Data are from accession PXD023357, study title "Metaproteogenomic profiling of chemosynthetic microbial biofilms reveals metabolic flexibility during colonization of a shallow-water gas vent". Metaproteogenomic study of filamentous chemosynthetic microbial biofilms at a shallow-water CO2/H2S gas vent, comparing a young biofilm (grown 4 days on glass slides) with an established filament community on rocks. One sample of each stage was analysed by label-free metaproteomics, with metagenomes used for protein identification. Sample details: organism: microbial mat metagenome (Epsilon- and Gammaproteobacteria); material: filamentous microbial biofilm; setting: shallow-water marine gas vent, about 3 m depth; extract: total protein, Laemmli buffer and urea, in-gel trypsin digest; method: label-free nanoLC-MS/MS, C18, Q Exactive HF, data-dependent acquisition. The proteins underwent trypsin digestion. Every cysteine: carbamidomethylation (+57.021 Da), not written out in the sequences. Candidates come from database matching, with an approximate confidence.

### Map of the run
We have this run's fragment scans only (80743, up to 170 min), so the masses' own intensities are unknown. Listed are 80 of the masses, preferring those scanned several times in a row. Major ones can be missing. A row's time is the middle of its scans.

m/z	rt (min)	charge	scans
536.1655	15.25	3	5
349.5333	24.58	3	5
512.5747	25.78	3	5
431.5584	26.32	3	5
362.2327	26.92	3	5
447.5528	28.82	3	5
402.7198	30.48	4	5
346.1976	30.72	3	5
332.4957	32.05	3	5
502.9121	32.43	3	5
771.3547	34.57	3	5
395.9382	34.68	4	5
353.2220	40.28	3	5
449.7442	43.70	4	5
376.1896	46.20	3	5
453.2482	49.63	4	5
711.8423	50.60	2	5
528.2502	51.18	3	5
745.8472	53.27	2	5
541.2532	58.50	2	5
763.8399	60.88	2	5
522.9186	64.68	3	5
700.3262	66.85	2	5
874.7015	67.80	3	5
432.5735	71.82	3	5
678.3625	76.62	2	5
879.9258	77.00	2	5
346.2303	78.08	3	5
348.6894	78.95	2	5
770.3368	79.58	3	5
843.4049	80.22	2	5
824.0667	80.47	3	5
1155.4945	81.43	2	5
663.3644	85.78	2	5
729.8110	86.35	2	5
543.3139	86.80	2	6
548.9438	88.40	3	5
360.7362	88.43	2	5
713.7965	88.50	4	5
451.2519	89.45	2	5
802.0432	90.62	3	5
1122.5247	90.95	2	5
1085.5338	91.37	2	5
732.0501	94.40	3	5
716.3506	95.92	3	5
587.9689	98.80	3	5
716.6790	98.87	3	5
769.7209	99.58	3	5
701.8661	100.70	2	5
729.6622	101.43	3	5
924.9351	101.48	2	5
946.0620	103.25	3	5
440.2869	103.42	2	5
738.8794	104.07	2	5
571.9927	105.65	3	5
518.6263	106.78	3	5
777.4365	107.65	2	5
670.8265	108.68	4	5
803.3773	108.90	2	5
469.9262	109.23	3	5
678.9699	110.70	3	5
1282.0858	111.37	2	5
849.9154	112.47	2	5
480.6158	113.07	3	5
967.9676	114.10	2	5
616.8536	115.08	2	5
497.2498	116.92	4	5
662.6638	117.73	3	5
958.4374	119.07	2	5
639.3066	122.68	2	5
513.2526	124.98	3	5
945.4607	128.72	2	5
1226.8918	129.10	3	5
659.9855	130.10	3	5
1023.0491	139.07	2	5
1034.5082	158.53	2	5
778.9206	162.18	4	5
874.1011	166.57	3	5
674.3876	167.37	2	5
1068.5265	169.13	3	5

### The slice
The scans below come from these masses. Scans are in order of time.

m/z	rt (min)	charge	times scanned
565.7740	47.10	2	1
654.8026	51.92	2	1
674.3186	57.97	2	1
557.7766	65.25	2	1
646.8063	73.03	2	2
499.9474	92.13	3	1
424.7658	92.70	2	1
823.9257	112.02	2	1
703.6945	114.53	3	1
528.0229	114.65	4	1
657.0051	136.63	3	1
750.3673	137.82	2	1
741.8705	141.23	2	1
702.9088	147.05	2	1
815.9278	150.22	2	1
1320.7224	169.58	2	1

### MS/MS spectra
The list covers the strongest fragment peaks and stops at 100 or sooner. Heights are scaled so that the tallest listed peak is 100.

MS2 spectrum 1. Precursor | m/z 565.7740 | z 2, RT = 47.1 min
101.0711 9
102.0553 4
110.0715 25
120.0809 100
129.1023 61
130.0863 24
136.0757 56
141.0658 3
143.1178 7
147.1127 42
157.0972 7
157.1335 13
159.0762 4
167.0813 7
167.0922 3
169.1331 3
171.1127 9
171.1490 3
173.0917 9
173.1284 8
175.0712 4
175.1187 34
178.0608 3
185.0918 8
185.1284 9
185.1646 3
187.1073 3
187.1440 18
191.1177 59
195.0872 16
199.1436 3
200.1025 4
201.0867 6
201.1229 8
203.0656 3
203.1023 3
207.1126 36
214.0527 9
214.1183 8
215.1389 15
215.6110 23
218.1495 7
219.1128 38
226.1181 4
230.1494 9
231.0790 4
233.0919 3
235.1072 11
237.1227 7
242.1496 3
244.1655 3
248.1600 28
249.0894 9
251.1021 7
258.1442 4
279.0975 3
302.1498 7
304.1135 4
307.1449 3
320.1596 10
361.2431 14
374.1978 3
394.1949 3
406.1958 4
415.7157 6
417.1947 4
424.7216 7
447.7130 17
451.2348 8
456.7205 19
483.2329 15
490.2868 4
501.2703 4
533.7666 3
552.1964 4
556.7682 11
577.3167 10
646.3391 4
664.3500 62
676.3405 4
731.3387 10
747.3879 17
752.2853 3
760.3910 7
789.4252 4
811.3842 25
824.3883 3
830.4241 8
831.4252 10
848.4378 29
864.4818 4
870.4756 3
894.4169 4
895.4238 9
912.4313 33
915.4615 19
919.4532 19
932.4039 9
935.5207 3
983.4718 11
Top hit: FATM[+15.9949]SSEITK
How sure: confident
Identified fragments: [(120.0809, "immonium F"), (664.3500, "y6"), (129.1023, "y1-H2O"), (191.1177, "a2"), (147.1127, "y1"), (219.1128, "b2"), (912.4313, "y8"), (848.4378, "y8-CH4SO"), (248.1600, "y2"), (811.3842, "y7"), (130.0863, "y1-NH3"), (456.7205, "y8++"), (187.1440, "int IT-CO"), (447.7130, "y8-H2O++"), (747.3879, "y7-CH4SO"), (215.1389, "int IT"), (483.2329, "y9-H2O++"), (361.2431, "y3"), (983.4718, "y9"), (556.7682, "parent-H2O++"), (577.3167, "y5"), (320.1596, "b3"), (230.1494, "y2-H2O"), (249.0894, "int TM[+15.9949]"), (173.0917, "int AT"), (424.7216, "y8-CH4SO++"), (302.1498, "b3-H2O"), (102.0553, "immonium E"), (894.4169, "y8-H2O"), (231.0790, "int TM[+15.9949]-H2O"), (490.2868, "y4"), (406.1958, "y7++"), (175.0712, "int SS"), (646.3391, "y6-H2O"), (417.1947, "int SSEI"), (304.1135, "int SSE"), (752.2853, "b7-H2O"), (374.1978, "y7-CH4SO++")]

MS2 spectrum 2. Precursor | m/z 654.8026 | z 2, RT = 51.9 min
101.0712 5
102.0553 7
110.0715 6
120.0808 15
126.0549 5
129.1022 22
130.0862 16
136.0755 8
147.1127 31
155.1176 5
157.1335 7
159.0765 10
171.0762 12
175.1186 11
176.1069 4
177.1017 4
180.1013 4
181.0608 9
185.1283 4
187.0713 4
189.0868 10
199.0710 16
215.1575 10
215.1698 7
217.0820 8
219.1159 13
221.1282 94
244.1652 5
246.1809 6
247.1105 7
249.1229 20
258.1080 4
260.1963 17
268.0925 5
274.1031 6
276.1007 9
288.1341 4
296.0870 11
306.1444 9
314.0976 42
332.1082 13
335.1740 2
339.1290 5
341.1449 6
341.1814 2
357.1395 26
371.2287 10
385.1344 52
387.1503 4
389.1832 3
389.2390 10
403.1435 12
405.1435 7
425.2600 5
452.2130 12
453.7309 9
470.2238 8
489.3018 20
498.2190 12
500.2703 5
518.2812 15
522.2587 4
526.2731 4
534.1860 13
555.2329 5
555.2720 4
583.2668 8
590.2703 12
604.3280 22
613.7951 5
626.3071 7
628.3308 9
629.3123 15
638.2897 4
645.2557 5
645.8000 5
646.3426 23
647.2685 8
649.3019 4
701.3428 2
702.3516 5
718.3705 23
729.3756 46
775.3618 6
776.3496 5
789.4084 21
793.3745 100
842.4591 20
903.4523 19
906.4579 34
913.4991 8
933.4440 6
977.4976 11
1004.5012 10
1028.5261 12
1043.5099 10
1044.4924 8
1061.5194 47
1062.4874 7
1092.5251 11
Top hit: ESDAIM[+15.9949]QEELK
How sure: confident
Identified fragments: [(793.3745, "y6"), (385.1344, "b4-H2O"), (729.3756, "y6-CH4SO"), (314.0976, "b3-H2O"), (906.4579, "y7"), (147.1127, "y1"), (646.3426, "y5"), (129.1022, "y1-H2O"), (842.4591, "y7-CH4SO"), (260.1963, "y2"), (199.0710, "b2-H2O"), (130.0862, "y1-NH3"), (518.2812, "y4"), (629.3123, "y5-NH3"), (332.1082, "b3"), (534.1860, "int M[+15.9949]QEE"), (403.1435, "b4"), (498.2190, "b5-H2O"), (1028.5261, "y9-CH4SO"), (977.4976, "y8"), (1092.5251, "y9"), (371.2287, "y3-H2O"), (189.0868, "a2"), (389.2390, "y3"), (159.0765, "int DA-CO"), (276.1007, "int M[+15.9949]Q"), (453.7309, "y7++"), (628.3308, "y5-H2O"), (913.4991, "y8-CH4SO"), (217.0820, "b2"), (102.0553, "a1"), (405.1435, "int M[+15.9949]QE"), (157.1335, "int AI-CO"), (274.1031, "int SDA"), (775.3618, "y6-H2O"), (645.8000, "parent-H2O++"), (101.0712, "immonium Q"), (776.3496, "y6-NH3"), (500.2703, "y4-H2O"), (645.2557, "b6-H2O"), (187.0713, "int DA"), (185.1283, "int AI"), (387.1503, "int QEE"), (258.1080, "int QE"), (389.1832, "int IM[+15.9949]Q")]

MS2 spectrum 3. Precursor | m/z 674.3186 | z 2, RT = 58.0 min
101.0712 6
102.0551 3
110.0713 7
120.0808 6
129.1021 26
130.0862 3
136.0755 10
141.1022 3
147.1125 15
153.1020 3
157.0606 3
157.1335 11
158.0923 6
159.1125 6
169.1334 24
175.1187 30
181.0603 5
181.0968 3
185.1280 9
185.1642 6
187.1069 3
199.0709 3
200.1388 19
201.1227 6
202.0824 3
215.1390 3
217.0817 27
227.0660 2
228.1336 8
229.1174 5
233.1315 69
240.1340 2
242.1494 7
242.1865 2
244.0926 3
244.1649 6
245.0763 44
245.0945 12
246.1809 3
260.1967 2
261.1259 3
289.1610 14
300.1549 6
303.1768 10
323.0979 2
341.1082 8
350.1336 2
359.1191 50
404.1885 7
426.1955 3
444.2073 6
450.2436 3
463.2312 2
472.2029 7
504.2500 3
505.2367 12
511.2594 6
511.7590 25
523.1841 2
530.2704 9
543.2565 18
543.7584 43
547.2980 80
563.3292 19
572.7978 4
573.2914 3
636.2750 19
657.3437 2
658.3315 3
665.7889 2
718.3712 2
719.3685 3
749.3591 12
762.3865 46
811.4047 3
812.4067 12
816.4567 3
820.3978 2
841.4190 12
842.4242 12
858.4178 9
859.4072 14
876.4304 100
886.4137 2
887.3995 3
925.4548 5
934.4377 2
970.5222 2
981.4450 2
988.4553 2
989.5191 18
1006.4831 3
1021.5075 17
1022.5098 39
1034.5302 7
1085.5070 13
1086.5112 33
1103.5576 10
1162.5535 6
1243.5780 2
Top hit: DENINSQPFQR
How sure: confident
Identified fragments: [(876.4304, "y7"), (547.2980, "y4"), (359.1191, "b3"), (762.3865, "y6"), (245.0763, "b2"), (175.1187, "y1"), (217.0817, "a2"), (200.1388, "int NI-CO"), (989.5191, "y8"), (859.4072, "y7-NH3"), (303.1768, "y2"), (1103.5576, "y9"), (858.4178, "y7-H2O"), (530.2704, "y4-NH3"), (228.1336, "int NI"), (341.1082, "b3-H2O"), (472.2029, "b4"), (101.0712, "immonium Q"), (444.2073, "a4"), (120.0808, "immonium F"), (158.0923, "y1-NH3"), (102.0551, "immonium E"), (450.2436, "y3"), (658.3315, "y5-NH3"), (202.0824, "int NS"), (244.0926, "int EN"), (227.0660, "b2-H2O")]

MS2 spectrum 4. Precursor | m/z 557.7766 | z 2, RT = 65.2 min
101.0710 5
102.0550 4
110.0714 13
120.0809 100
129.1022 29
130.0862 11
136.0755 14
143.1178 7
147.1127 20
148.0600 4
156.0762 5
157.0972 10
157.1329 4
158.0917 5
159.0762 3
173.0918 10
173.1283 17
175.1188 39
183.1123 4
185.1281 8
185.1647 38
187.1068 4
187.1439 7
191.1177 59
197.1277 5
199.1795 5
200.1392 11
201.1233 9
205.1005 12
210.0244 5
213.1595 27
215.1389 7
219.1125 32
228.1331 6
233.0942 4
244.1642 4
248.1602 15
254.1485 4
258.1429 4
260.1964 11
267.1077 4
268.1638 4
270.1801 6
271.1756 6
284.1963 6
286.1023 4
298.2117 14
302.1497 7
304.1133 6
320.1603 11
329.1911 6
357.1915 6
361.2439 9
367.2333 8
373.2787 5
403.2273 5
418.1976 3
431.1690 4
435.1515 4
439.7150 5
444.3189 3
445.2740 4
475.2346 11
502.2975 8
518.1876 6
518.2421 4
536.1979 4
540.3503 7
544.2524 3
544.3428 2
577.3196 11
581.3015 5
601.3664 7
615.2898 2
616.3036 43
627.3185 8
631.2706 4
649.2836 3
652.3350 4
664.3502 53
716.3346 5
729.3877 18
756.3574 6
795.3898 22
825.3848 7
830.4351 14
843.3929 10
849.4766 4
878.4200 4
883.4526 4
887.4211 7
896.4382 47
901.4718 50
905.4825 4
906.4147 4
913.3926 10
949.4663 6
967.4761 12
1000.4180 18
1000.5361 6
Compared with scan 1, this peptide measures about 15.99 Da lighter. The peaks in common include that scan's b2, b3, y1, y2, y3, y5 and y6. Shifted by that mass: that scan's y7 to 795.3898, y8 to 896.4382, y9 to 967.4761.
Top hit: FATMSSEITK
How sure: confident
Identified fragments: [(120.0809, "immonium F"), (191.1177, "a2"), (664.3502, "y6"), (896.4382, "y8"), (219.1125, "b2"), (129.1022, "y1-H2O"), (795.3898, "y7"), (147.1127, "y1"), (248.1602, "y2"), (967.4761, "y9"), (475.2346, "y9-H2O++"), (577.3196, "y5"), (320.1603, "b3"), (130.0862, "y1-NH3"), (361.2439, "y3"), (302.1497, "b3-H2O"), (304.1133, "int SSE"), (949.4663, "y9-H2O"), (439.7150, "y8-H2O++"), (286.1023, "int SSE-H2O"), (878.4200, "y8-H2O"), (102.0550, "immonium E"), (435.1515, "int MSSE")]
Probable second peptide in the scan: IVATLGPATDR, 2+, precursor 557.32. Ions: y1 175.1188, b2 213.1595, b3 284.1963, y6 616.3036, y7 729.3877, y8 830.4351, y9 901.4718, y10 1000.5361

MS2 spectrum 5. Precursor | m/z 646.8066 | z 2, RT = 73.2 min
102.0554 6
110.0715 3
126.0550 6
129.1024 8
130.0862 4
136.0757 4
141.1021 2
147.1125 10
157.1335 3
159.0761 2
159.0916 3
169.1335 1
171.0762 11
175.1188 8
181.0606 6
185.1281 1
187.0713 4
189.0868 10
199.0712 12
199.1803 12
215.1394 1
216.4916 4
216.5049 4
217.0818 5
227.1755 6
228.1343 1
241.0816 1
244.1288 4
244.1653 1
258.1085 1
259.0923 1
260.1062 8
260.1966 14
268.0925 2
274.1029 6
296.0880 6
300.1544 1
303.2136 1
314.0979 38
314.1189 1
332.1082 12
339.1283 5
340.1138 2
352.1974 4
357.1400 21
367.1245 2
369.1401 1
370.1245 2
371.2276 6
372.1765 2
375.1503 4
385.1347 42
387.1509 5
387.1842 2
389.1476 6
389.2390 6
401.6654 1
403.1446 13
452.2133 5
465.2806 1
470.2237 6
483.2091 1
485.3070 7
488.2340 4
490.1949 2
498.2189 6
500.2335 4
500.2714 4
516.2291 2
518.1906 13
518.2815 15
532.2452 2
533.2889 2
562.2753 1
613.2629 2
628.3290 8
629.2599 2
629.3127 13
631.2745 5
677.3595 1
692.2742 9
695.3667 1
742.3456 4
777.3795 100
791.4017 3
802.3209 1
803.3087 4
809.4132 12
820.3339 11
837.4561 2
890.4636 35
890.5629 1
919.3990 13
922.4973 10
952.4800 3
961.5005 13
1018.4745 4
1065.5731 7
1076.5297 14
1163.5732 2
Against scan 2, this peptide measures about 15.99 Da lighter. Recurring here: scan 2's b2, b3, b4, y1, y2, y3 and y4. Shifted by that mass: scan 2's y6 to 777.3795, y7 to 890.4636, y8 to 961.5005, y9 to 1076.5297.
Top hit: ESDAIMQEELK
How sure: confident
Identified fragments: [(777.3795, "y6"), (385.1347, "b4-H2O"), (314.0979, "b3-H2O"), (890.4636, "y7"), (518.2815, "y4"), (1076.5297, "y9"), (260.1966, "y2"), (518.1906, "int MQEE"), (403.1446, "b4"), (629.3127, "y5-NH3"), (961.5005, "y8"), (199.0712, "b2-H2O"), (332.1082, "b3"), (147.1125, "y1"), (189.0868, "a2"), (129.1024, "y1-H2O"), (628.3290, "y5-H2O"), (260.1062, "int MQ"), (371.2276, "y3-H2O"), (389.2390, "y3"), (389.1476, "int MQE"), (102.0554, "a1"), (498.2189, "b5-H2O"), (274.1029, "int SDA"), (217.0818, "b2"), (387.1509, "int QEE"), (130.0862, "y1-NH3"), (375.1503, "a4"), (500.2714, "y4-H2O"), (187.0713, "int DA"), (488.2340, "a5"), (500.2335, "int QEEL"), (157.1335, "int AI-CO"), (159.0761, "int DA-CO"), (372.1765, "int EEL"), (629.2599, "b6-H2O"), (516.2291, "b5"), (387.1842, "int SDAI"), (300.1544, "int DAI"), (369.1401, "int QEE-H2O"), (259.0923, "int EE"), (241.0816, "int EE-H2O"), (185.1281, "int AI"), (258.1085, "int QE")]
Probable second peptide in the scan: LTHIETNIVVQCQNDR, 3+, precursor 647.33. Ions: y1 175.1188, b2 215.1394, b3 352.1974, b4 465.2806, y4 532.2452, y5 692.2742, b6 695.3667, b7 809.4132, y6 820.3339, y7 919.3990, b8 922.4973, y8 1018.4745

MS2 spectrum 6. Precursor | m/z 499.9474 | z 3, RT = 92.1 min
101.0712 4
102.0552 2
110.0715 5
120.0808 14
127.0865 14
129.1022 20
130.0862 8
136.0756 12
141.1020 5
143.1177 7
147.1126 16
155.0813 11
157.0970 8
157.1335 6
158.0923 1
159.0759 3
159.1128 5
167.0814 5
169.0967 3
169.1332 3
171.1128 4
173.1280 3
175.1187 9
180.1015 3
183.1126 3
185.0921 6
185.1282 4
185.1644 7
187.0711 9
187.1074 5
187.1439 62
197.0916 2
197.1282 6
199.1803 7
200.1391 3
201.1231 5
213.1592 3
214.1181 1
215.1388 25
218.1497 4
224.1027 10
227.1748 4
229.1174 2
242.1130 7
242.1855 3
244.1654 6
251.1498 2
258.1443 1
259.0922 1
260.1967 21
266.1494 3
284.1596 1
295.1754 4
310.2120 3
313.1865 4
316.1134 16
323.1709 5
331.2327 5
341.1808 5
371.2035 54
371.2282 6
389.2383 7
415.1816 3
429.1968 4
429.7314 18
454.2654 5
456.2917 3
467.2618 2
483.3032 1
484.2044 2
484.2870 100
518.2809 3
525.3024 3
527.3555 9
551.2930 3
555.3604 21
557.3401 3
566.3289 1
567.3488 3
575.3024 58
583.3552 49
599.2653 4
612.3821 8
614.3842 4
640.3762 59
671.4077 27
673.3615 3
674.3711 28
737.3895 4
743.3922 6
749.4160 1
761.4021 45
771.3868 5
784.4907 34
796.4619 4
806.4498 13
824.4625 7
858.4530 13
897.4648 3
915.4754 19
Top hit: RVDLVGPSVGEELK
How sure: confident
Identified fragments: [(484.2870, "b4"), (640.3762, "b6"), (575.3024, "y5"), (371.2035, "b3"), (583.3552, "b5"), (761.4021, "y7"), (674.3711, "y6"), (555.3604, "a5"), (260.1967, "y2"), (129.1022, "y1-H2O"), (915.4754, "y9"), (429.7314, "y8++"), (316.1134, "int GEE"), (147.1126, "y1"), (127.0865, "int GP-CO"), (120.0808, "b2-NH3++"), (858.4530, "y8"), (806.4498, "b8-H2O"), (155.0813, "int GP"), (224.1027, "int GPS-H2O"), (187.0711, "int GE"), (612.3821, "a6"), (157.0970, "int VG"), (130.0862, "y1-NH3"), (242.1130, "int GPS"), (389.2383, "y3"), (824.4625, "b8"), (185.1644, "int LV-CO"), (371.2282, "y3-H2O"), (185.0921, "int PS"), (743.3922, "y7-H2O"), (167.0814, "int PS-H2O"), (159.1128, "int SV-CO"), (341.1808, "int VGPS"), (201.1231, "int DL-CO"), (187.1074, "int SV"), (796.4619, "a8"), (599.2653, "int PSVGEE"), (429.1968, "int GEEL"), (456.2917, "a4"), (897.4648, "y9-H2O"), (518.2809, "y4"), (415.1816, "int VGEE"), (242.1855, "y2-H2O"), (159.0759, "int GE-CO"), (213.1592, "int LV"), (266.1494, "int PSV-H2O"), (169.0967, "int SV-H2O"), (102.0552, "immonium E"), (467.2618, "b4-NH3"), (229.1174, "int DL"), (284.1596, "int PSV"), (749.4160, "parent++"), (259.0922, "int EE"), (566.3289, "b5-NH3")]

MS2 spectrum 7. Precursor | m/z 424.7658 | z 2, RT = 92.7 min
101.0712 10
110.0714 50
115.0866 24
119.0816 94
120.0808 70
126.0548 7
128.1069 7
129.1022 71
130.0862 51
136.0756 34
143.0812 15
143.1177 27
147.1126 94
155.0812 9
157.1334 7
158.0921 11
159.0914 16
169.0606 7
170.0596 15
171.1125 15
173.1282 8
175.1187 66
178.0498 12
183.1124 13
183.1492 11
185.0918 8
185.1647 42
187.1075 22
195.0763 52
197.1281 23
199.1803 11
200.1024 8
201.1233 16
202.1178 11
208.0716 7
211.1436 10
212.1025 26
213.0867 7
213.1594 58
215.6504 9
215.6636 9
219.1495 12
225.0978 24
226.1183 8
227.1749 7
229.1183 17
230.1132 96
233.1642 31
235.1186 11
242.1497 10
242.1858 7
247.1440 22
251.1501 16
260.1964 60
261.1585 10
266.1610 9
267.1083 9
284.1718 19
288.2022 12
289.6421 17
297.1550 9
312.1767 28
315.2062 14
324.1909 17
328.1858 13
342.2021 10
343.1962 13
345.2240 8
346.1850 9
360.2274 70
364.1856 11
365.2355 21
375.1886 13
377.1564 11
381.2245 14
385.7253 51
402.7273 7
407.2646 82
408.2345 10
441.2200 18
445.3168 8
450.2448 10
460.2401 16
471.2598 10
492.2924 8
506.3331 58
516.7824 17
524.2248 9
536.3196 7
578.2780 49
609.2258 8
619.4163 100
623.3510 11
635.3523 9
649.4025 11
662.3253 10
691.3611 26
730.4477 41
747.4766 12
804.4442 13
Top hit: TQIVFIK
How sure: probable
Identified fragments: [(619.4163, "y5"), (230.1132, "b2"), (147.1126, "y1"), (407.2646, "y3"), (129.1022, "y1-H2O"), (360.2274, "int IVF"), (120.0808, "immonium F"), (260.1964, "y2"), (506.3331, "y4"), (130.0862, "y1-NH3"), (730.4477, "y6-NH3"), (212.1025, "b2-H2O"), (343.1962, "b3"), (747.4766, "y6"), (202.1178, "a2"), (101.0712, "immonium Q"), (242.1858, "y2-H2O"), (213.0867, "b2-NH3")]

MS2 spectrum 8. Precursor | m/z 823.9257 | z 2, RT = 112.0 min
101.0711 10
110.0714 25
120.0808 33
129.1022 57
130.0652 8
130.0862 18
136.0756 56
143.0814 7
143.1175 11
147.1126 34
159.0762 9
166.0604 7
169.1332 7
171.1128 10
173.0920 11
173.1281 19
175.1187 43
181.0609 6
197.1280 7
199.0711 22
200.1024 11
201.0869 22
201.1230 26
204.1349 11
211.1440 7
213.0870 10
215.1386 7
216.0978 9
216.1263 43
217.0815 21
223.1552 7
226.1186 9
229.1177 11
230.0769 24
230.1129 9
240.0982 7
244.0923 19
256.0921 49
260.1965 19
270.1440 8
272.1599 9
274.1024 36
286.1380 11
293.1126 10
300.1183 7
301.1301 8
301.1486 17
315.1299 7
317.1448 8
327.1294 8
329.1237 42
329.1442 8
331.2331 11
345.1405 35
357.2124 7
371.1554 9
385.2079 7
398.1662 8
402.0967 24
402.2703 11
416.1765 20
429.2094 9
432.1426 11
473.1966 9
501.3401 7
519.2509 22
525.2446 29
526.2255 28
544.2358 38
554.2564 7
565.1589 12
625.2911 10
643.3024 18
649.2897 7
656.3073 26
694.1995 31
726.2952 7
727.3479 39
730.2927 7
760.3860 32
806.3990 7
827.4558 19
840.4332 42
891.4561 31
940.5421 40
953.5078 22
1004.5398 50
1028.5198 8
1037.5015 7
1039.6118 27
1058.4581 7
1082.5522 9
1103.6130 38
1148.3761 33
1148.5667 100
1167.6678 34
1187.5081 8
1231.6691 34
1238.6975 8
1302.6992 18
Top hit: DTGAAGAVLNEM[+15.9949]VAAIK
How sure: confident
Identified fragments: [(129.1022, "y1-H2O"), (1004.5398, "y9"), (256.0921, "b3-H2O"), (940.5421, "y9-CH4SO"), (1103.6130, "y10"), (544.2358, "b7"), (274.1024, "b3"), (345.1405, "b4"), (1231.6691, "y12"), (1167.6678, "y12-CH4SO"), (147.1126, "y1"), (760.3860, "y7-NH3"), (891.4561, "y8"), (526.2255, "b7-H2O"), (1039.6118, "y10-CH4SO"), (199.0711, "b2-H2O"), (217.0815, "b2"), (416.1765, "b5"), (260.1965, "y2"), (827.4558, "y8-CH4SO"), (1302.6992, "y13"), (130.0862, "y1-NH3"), (643.3024, "b8"), (301.1486, "int TGAA"), (200.1024, "int GAA"), (402.2703, "y4"), (331.2331, "y3"), (625.2911, "b8-H2O"), (473.1966, "b6"), (230.1129, "int TGA"), (327.1294, "b4-H2O"), (398.1662, "b5-H2O"), (317.1448, "a4"), (501.3401, "y5")]

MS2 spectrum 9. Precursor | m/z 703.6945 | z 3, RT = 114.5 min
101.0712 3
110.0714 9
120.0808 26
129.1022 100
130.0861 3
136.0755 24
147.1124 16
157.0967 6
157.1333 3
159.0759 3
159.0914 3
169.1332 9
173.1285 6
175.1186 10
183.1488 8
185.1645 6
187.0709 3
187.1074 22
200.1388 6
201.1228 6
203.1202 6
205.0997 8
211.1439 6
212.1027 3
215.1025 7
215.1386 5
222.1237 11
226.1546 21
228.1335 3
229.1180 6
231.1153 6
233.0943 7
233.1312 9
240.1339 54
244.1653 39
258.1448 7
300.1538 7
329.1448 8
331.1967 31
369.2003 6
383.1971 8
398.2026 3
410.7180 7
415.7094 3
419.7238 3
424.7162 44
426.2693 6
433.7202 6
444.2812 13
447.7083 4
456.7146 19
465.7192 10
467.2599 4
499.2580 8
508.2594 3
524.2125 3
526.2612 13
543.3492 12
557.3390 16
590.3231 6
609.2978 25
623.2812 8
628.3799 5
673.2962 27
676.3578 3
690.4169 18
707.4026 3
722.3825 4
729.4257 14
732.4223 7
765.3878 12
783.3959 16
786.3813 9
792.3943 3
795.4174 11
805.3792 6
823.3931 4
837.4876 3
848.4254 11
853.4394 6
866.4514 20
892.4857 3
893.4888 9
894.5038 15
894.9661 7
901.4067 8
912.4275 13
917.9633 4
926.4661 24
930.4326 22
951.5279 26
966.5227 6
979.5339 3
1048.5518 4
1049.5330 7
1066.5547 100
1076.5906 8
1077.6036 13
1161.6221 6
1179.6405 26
Top hit: EKPKGDGAM[+15.9949]IN[+0.9840]GGFFVLSPK
How sure: confident
Identified fragments: [(129.1022, "y1-H2O"), (1066.5547, "y10"), (240.1339, "b2-H2O"), (244.1653, "y2"), (331.1967, "y3"), (1179.6405, "y11"), (951.5279, "y9"), (120.0808, "immonium F"), (926.4661, "y18++"), (930.4326, "b9"), (226.1546, "y2-H2O"), (456.7146, "b9-H2O++"), (690.4169, "y6"), (147.1124, "y1"), (783.3959, "b8"), (894.5038, "y8"), (444.2812, "y4"), (526.2612, "int PKGDGA"), (912.4275, "b9-H2O"), (765.3878, "b8-H2O"), (543.3492, "y5"), (465.7192, "b9++"), (383.1971, "b8-H2O++"), (1049.5330, "y10-NH3"), (258.1448, "b2"), (201.1228, "int LS"), (157.0967, "y3-H2O++"), (229.1180, "int IN[+0.9840]"), (590.3231, "y11++"), (173.1285, "int LS-CO"), (805.3792, "y16-NH3++"), (1161.6221, "y11-H2O"), (426.2693, "y4-H2O"), (1048.5518, "y10-H2O"), (467.2599, "y9-H2O++"), (130.0861, "y1-NH3"), (398.2026, "int PKGD"), (837.4876, "y7")]

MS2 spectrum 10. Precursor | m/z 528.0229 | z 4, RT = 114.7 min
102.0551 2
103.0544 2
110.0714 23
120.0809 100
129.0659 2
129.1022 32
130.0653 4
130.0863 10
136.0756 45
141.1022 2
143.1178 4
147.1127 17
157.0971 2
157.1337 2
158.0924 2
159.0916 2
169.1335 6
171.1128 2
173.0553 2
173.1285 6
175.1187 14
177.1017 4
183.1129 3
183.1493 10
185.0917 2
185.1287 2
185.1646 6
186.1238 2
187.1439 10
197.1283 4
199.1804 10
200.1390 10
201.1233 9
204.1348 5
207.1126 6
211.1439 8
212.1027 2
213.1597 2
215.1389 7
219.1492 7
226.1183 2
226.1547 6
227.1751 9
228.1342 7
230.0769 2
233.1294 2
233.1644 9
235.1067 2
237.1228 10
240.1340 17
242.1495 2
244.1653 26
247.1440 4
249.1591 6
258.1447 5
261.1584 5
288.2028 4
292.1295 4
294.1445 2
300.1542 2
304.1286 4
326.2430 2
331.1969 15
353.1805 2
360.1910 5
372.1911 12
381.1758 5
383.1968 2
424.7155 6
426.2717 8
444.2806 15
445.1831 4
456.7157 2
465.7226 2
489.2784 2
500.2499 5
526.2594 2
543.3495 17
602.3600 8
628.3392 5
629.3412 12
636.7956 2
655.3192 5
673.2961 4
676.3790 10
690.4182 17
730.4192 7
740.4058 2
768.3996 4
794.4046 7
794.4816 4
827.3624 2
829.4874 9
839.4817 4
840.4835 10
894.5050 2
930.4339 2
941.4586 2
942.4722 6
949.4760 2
The same neutral mass as scan 9, at another charge and at about the same time. The peaks in common include scan 9's b9++, y1, y2, y3, y4, y5, y6 and y8.
Top hit: EKPKGDGAM[+15.9949]IN[+0.9840]GGFFVLSPK
How sure: probable
Identified fragments: [(120.0809, "immonium F"), (129.1022, "y1-H2O"), (244.1653, "y2"), (240.1340, "b2-H2O"), (147.1127, "y1"), (690.4182, "y6"), (543.3495, "y5"), (331.1969, "y3"), (444.2806, "y4"), (130.0863, "y1-NH3"), (426.2717, "y4-H2O"), (226.1547, "y2-H2O"), (258.1447, "b2"), (456.7157, "b9-H2O++"), (636.7956, "b13++"), (102.0551, "a1"), (230.0769, "int GDG"), (930.4339, "b9"), (157.0971, "y3-H2O++"), (465.7226, "b9++"), (242.1495, "b4++"), (894.5050, "y8"), (383.1968, "b8-H2O++"), (526.2594, "int PKGDGA")]

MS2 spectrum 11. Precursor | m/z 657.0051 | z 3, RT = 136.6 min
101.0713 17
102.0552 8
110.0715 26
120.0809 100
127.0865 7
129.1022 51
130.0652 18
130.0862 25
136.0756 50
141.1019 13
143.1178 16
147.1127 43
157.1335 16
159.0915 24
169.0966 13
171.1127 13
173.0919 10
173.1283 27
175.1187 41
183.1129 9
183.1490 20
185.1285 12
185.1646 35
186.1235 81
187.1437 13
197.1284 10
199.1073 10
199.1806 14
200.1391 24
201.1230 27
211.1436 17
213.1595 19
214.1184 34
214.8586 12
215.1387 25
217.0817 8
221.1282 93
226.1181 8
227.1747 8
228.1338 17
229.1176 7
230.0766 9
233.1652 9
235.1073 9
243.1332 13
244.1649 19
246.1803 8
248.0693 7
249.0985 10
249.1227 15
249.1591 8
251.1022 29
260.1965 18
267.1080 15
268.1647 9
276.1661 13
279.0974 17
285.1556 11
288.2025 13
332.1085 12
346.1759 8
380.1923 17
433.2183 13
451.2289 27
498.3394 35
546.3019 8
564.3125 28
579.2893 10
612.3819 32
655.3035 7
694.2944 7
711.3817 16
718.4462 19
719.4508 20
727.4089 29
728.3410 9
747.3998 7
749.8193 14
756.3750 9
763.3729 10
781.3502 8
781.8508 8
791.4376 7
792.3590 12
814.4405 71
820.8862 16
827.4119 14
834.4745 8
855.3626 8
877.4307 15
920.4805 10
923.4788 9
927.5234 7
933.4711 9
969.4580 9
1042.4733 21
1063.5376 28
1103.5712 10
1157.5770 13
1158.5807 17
Top hit: EHLAIFTDDLSDNPIIR
How sure: confident
Identified fragments: [(120.0809, "immonium F"), (814.4405, "y7"), (175.1187, "y1"), (498.3394, "y4"), (612.3819, "y5"), (727.4089, "y6"), (564.3125, "b5"), (451.2289, "b4"), (110.0715, "immonium H"), (1042.4733, "b9"), (380.1923, "b3"), (1158.5807, "y10 isotope"), (711.3817, "b6"), (267.1080, "b2"), (288.2025, "y2"), (1157.5770, "y10"), (433.2183, "b4-H2O"), (332.1085, "int TDD"), (920.4805, "y16++"), (579.2893, "y10++"), (249.0985, "b2-H2O"), (226.1181, "b4++"), (546.3019, "b5-H2O"), (102.0552, "a1"), (927.5234, "y8")]

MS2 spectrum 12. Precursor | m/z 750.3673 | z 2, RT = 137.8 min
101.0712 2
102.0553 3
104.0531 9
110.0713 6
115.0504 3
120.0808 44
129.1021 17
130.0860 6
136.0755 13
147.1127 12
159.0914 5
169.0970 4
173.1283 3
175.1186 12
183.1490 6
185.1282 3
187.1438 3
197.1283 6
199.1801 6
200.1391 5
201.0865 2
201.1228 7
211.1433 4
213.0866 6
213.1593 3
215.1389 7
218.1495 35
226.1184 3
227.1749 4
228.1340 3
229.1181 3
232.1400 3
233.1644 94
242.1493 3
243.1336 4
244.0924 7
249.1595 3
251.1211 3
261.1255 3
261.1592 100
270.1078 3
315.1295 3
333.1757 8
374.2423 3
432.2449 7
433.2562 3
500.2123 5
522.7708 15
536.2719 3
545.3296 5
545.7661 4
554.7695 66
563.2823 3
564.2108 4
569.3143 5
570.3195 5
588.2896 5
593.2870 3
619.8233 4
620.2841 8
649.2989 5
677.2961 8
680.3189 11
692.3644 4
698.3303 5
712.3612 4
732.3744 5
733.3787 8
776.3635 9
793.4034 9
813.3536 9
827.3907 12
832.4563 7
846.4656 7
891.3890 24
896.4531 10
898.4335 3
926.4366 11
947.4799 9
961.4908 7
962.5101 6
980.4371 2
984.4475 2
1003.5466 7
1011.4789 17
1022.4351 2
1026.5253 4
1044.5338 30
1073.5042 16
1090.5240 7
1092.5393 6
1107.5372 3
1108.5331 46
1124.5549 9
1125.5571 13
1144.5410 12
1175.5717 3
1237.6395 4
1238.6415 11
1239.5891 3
Top hit: LFMPN[+0.9840]GFM[+15.9949]IVDAK
How sure: confident
Identified fragments: [(261.1592, "b2"), (233.1644, "a2"), (554.7695, "y10++"), (1108.5331, "y10"), (120.0808, "immonium F"), (218.1495, "y2"), (1044.5338, "y10-CH4SO"), (1011.4789, "y9"), (129.1021, "y1-H2O"), (522.7708, "y10-CH4SO++"), (147.1127, "y1"), (896.4531, "y8"), (947.4799, "y9-CH4SO"), (104.0531, "immonium M"), (333.1757, "y3"), (620.2841, "y11++"), (677.2961, "int PN[+0.9840]GFM[+15.9949]I"), (1090.5240, "y10-H2O"), (832.4563, "y8-CH4SO"), (432.2449, "y4"), (201.1228, "y2-NH3"), (130.0860, "y1-NH3"), (213.0866, "int PN[+0.9840]"), (200.1391, "y2-H2O"), (545.3296, "y5"), (588.2896, "y11-CH4SO++"), (564.2108, "int PN[+0.9840]GFM[+15.9949]"), (545.7661, "y10-H2O++"), (692.3644, "y6"), (1175.5717, "y11-CH4SO"), (213.1593, "int IV"), (270.1078, "int PN[+0.9840]G"), (261.1255, "int M[+15.9949]I")]

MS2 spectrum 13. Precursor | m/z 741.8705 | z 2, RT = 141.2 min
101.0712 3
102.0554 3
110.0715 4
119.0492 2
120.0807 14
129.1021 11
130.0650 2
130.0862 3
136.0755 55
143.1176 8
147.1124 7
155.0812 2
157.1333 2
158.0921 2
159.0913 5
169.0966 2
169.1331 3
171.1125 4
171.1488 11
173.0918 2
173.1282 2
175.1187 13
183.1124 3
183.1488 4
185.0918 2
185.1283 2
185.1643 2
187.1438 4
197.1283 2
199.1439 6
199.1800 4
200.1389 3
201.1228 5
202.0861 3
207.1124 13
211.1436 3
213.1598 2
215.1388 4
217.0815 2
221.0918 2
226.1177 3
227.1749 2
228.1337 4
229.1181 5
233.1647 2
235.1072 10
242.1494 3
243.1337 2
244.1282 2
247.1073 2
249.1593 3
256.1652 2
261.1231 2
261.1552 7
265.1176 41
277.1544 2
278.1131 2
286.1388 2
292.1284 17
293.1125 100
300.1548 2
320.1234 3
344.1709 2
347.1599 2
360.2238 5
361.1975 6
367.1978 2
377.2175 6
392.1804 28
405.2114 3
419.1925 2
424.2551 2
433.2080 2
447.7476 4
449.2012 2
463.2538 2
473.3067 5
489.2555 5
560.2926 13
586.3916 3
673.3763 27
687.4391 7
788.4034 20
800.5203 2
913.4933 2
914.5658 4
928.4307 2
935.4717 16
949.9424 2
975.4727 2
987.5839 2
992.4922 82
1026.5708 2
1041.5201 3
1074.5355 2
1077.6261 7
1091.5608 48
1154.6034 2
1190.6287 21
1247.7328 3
Top hit: YEVVGFDIAQWR
How sure: confident
Identified fragments: [(293.1125, "b2"), (992.4922, "y8"), (136.0755, "immonium Y"), (1091.5608, "y9"), (265.1176, "a2"), (392.1804, "b3"), (673.3763, "y5"), (1190.6287, "y10"), (788.4034, "y6"), (935.4717, "y7"), (120.0807, "immonium F"), (175.1187, "y1"), (560.2926, "y4"), (171.1488, "int VV-CO"), (361.1975, "y2"), (199.1439, "int VV"), (489.2555, "y3"), (229.1181, "int EV"), (201.1228, "int EV-CO"), (159.0913, "immonium W"), (320.1234, "int GFD"), (102.0554, "immonium E"), (101.0712, "immonium Q"), (300.1548, "int DIA"), (419.1925, "int VGFD"), (344.1709, "y2-NH3"), (185.1283, "int IA"), (975.4727, "y8-NH3"), (158.0921, "y1-NH3"), (256.1652, "int VVG"), (157.1333, "int IA-CO"), (1074.5355, "y9-NH3"), (433.2080, "int GFDI")]

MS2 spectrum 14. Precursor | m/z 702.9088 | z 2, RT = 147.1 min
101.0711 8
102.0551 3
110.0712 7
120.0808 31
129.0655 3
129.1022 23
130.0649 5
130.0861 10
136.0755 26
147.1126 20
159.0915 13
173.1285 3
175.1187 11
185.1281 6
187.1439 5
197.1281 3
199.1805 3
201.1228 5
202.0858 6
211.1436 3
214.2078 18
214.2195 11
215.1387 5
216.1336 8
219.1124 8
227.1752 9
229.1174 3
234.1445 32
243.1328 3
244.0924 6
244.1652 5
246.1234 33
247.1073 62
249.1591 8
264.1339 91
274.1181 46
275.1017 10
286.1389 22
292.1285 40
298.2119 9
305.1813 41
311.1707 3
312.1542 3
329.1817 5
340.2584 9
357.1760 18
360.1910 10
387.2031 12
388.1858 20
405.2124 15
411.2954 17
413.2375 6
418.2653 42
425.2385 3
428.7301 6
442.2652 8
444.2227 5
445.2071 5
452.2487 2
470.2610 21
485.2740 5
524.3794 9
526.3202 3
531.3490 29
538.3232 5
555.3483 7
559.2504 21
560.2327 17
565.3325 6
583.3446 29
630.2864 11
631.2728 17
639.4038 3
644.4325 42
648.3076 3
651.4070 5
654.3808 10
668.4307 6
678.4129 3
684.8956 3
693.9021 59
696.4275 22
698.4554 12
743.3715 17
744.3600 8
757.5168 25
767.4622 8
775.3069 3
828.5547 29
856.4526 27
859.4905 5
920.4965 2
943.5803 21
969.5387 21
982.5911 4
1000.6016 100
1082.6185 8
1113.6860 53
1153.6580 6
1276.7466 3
Top hit: QYIGDAILLLASK
How sure: possible
Lower-ranked matches: QYIGDAILILASK, possible
Identified fragments for the first candidate: [(1000.6016, "y10"), (264.1339, "a2"), (693.9021, "parent-H2O++"), (1113.6860, "y11"), (274.1181, "b2-H2O"), (418.2653, "y4"), (644.4325, "y6"), (305.1813, "y3"), (292.1285, "b2"), (234.1445, "y2"), (828.5547, "y8"), (531.3490, "y5"), (856.4526, "b8-H2O"), (136.0755, "immonium Y"), (757.5168, "y7"), (129.1022, "y1-H2O"), (286.1389, "int IGD"), (559.2504, "b5-H2O"), (943.5803, "y9"), (969.5387, "b9-H2O"), (147.1126, "y1"), (388.1858, "b3-NH3"), (357.1760, "int IGDA"), (743.3715, "b7-H2O"), (631.2728, "b6-NH3"), (560.2327, "b5-NH3"), (411.2954, "int AILL"), (405.2124, "b3"), (387.2031, "b3-H2O"), (630.2864, "b6-H2O"), (275.1017, "b2-NH3"), (130.0861, "y1-NH3"), (298.2119, "int AIL"), (340.2584, "int ILL"), (227.1752, "int IL"), (1082.6185, "b10-H2O"), (744.3600, "b7-NH3"), (101.0711, "a1"), (216.1336, "y2-H2O"), (1153.6580, "b11-H2O"), (413.2375, "int DAIL"), (185.1281, "int AI"), (244.0924, "int GDA"), (445.2071, "b4-NH3"), (444.2227, "b4-H2O"), (982.5911, "y10-H2O"), (1276.7466, "y12"), (199.1805, "int IL-CO")]

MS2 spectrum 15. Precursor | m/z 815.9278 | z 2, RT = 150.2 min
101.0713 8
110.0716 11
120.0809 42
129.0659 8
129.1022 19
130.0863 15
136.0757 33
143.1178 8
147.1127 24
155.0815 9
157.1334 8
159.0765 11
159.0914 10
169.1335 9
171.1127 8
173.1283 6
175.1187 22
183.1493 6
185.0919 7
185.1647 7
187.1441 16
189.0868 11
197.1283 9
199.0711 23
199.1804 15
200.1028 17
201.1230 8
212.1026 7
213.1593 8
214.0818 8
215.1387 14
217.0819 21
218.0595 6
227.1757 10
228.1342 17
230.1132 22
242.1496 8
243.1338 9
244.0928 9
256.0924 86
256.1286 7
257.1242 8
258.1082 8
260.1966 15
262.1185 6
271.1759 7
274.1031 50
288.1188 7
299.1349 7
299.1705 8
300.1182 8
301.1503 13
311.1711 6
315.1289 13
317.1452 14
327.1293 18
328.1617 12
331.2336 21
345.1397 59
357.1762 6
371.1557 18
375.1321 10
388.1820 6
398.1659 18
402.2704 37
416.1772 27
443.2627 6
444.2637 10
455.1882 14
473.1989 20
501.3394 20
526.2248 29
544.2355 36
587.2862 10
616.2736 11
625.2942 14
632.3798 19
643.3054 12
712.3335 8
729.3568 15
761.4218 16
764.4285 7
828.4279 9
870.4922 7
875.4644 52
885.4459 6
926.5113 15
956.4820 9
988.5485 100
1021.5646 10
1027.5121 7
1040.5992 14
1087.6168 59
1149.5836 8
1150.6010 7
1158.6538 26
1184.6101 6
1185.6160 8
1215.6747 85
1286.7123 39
Against scan 8, the neutral mass is about 16.00 Da lighter. Shared peaks include scan 8's b6, b7, b8, y1, y2, y3, y4 and y5. Moved by the same mass: scan 8's y8 to 875.4644, y9 to 988.5485, y10 to 1087.6168, y12 to 1215.6747, y13 to 1286.7123.
Top hit: DTGAAGAVLNEMVAAIK
How sure: confident
Identified fragments: [(988.5485, "y9"), (256.0924, "b3-H2O"), (1215.6747, "y12"), (345.1397, "b4"), (1087.6168, "y10"), (875.4644, "y8"), (274.1031, "b3"), (1286.7123, "y13"), (402.2704, "y4"), (544.2355, "b7"), (526.2248, "b7-H2O"), (416.1772, "b5"), (1158.6538, "y11"), (147.1127, "y1"), (199.0711, "b2-H2O"), (230.1132, "int TGA"), (331.2336, "y3"), (217.0819, "b2"), (501.3394, "y5"), (473.1989, "b6"), (129.1022, "y1-H2O"), (632.3798, "y6"), (327.1293, "b4-H2O"), (398.1659, "b5-H2O"), (200.1028, "int GAA"), (228.1342, "int LN"), (761.4218, "y7"), (130.0863, "y1-NH3"), (260.1966, "y2"), (455.1882, "b6-H2O"), (625.2942, "b8-H2O"), (317.1452, "a4"), (301.1503, "int TGAA"), (643.3054, "b8"), (159.0765, "int TG"), (189.0868, "a2"), (375.1321, "int NEM"), (244.0928, "int NE"), (143.1178, "int AV-CO"), (213.1593, "int VL"), (299.1705, "int AGAV"), (129.0659, "int GA"), (242.1496, "int VAA"), (101.0713, "int GA-CO"), (171.1127, "int AV"), (257.1242, "int GAAG"), (185.1647, "int VL-CO"), (212.1026, "int TGA-H2O"), (357.1762, "int LNE"), (388.1820, "a5")]

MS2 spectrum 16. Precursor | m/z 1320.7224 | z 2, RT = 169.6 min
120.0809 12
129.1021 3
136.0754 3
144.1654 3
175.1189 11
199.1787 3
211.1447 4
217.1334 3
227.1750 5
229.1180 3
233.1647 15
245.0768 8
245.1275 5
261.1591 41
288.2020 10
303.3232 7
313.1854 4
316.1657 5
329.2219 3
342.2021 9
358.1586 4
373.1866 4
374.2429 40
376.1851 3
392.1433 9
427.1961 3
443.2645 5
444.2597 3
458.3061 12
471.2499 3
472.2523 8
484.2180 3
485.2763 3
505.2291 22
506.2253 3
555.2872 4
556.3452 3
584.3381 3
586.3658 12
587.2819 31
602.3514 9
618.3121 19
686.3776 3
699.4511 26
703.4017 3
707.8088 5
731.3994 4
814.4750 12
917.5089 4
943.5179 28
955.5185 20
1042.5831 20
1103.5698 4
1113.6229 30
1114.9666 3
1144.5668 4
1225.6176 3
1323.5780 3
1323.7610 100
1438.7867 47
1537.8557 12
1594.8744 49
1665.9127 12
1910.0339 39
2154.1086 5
Top hit: FLLLDEPFAGVDPIAVEDIQGIIR
How sure: confident
Identified fragments: [(1323.7610, "y12"), (1594.8744, "y15"), (1438.7867, "y13"), (261.1591, "b2"), (374.2429, "b3"), (1910.0339, "y18"), (587.2819, "int PFAGVD"), (1113.6229, "y10"), (943.5179, "y8"), (699.4511, "y6"), (1042.5831, "y9"), (955.5185, "y18++"), (233.1647, "a2"), (586.3658, "y5"), (1537.8557, "y14"), (814.4750, "y7"), (120.0809, "immonium F"), (1665.9127, "y16"), (458.3061, "y4"), (175.1189, "y1"), (288.2020, "y2"), (342.2021, "int LLD"), (602.3514, "b5"), (472.2523, "int PFAGV"), (245.0768, "int DE"), (245.1275, "int PF"), (2154.1086, "y20"), (316.1657, "int PFA"), (227.1750, "int LL"), (731.3994, "b6"), (1103.5698, "b10"), (373.1866, "int PFAG"), (358.1586, "int LDE"), (211.1447, "int PI"), (229.1180, "int LD"), (584.3381, "b5-H2O"), (703.4017, "a6"), (217.1334, "int PF-CO"), (199.1787, "int LL-CO")]

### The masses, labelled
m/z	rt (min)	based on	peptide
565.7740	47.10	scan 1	FATM[+15.9949]SSEITK
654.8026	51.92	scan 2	ESDAIM[+15.9949]QEELK
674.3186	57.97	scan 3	DENINSQPFQR
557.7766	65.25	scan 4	FATMSSEITK
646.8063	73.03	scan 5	ESDAIMQEELK
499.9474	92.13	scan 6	RVDLVGPSVGEELK
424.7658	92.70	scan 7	TQIVFIK
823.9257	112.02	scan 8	DTGAAGAVLNEM[+15.9949]VAAIK
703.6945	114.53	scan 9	EKPKGDGAM[+15.9949]IN[+0.9840]GGFFVLSPK
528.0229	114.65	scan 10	EKPKGDGAM[+15.9949]IN[+0.9840]GGFFVLSPK
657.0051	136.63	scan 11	EHLAIFTDDLSDNPIIR
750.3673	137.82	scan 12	LFMPN[+0.9840]GFM[+15.9949]IVDAK
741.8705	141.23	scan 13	YEVVGFDIAQWR
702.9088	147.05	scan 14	QYIGDAILLLASK (I or L uncertain)
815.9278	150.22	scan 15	DTGAAGAVLNEMVAAIK
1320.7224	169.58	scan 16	FLLLDEPFAGVDPIAVEDIQGIIR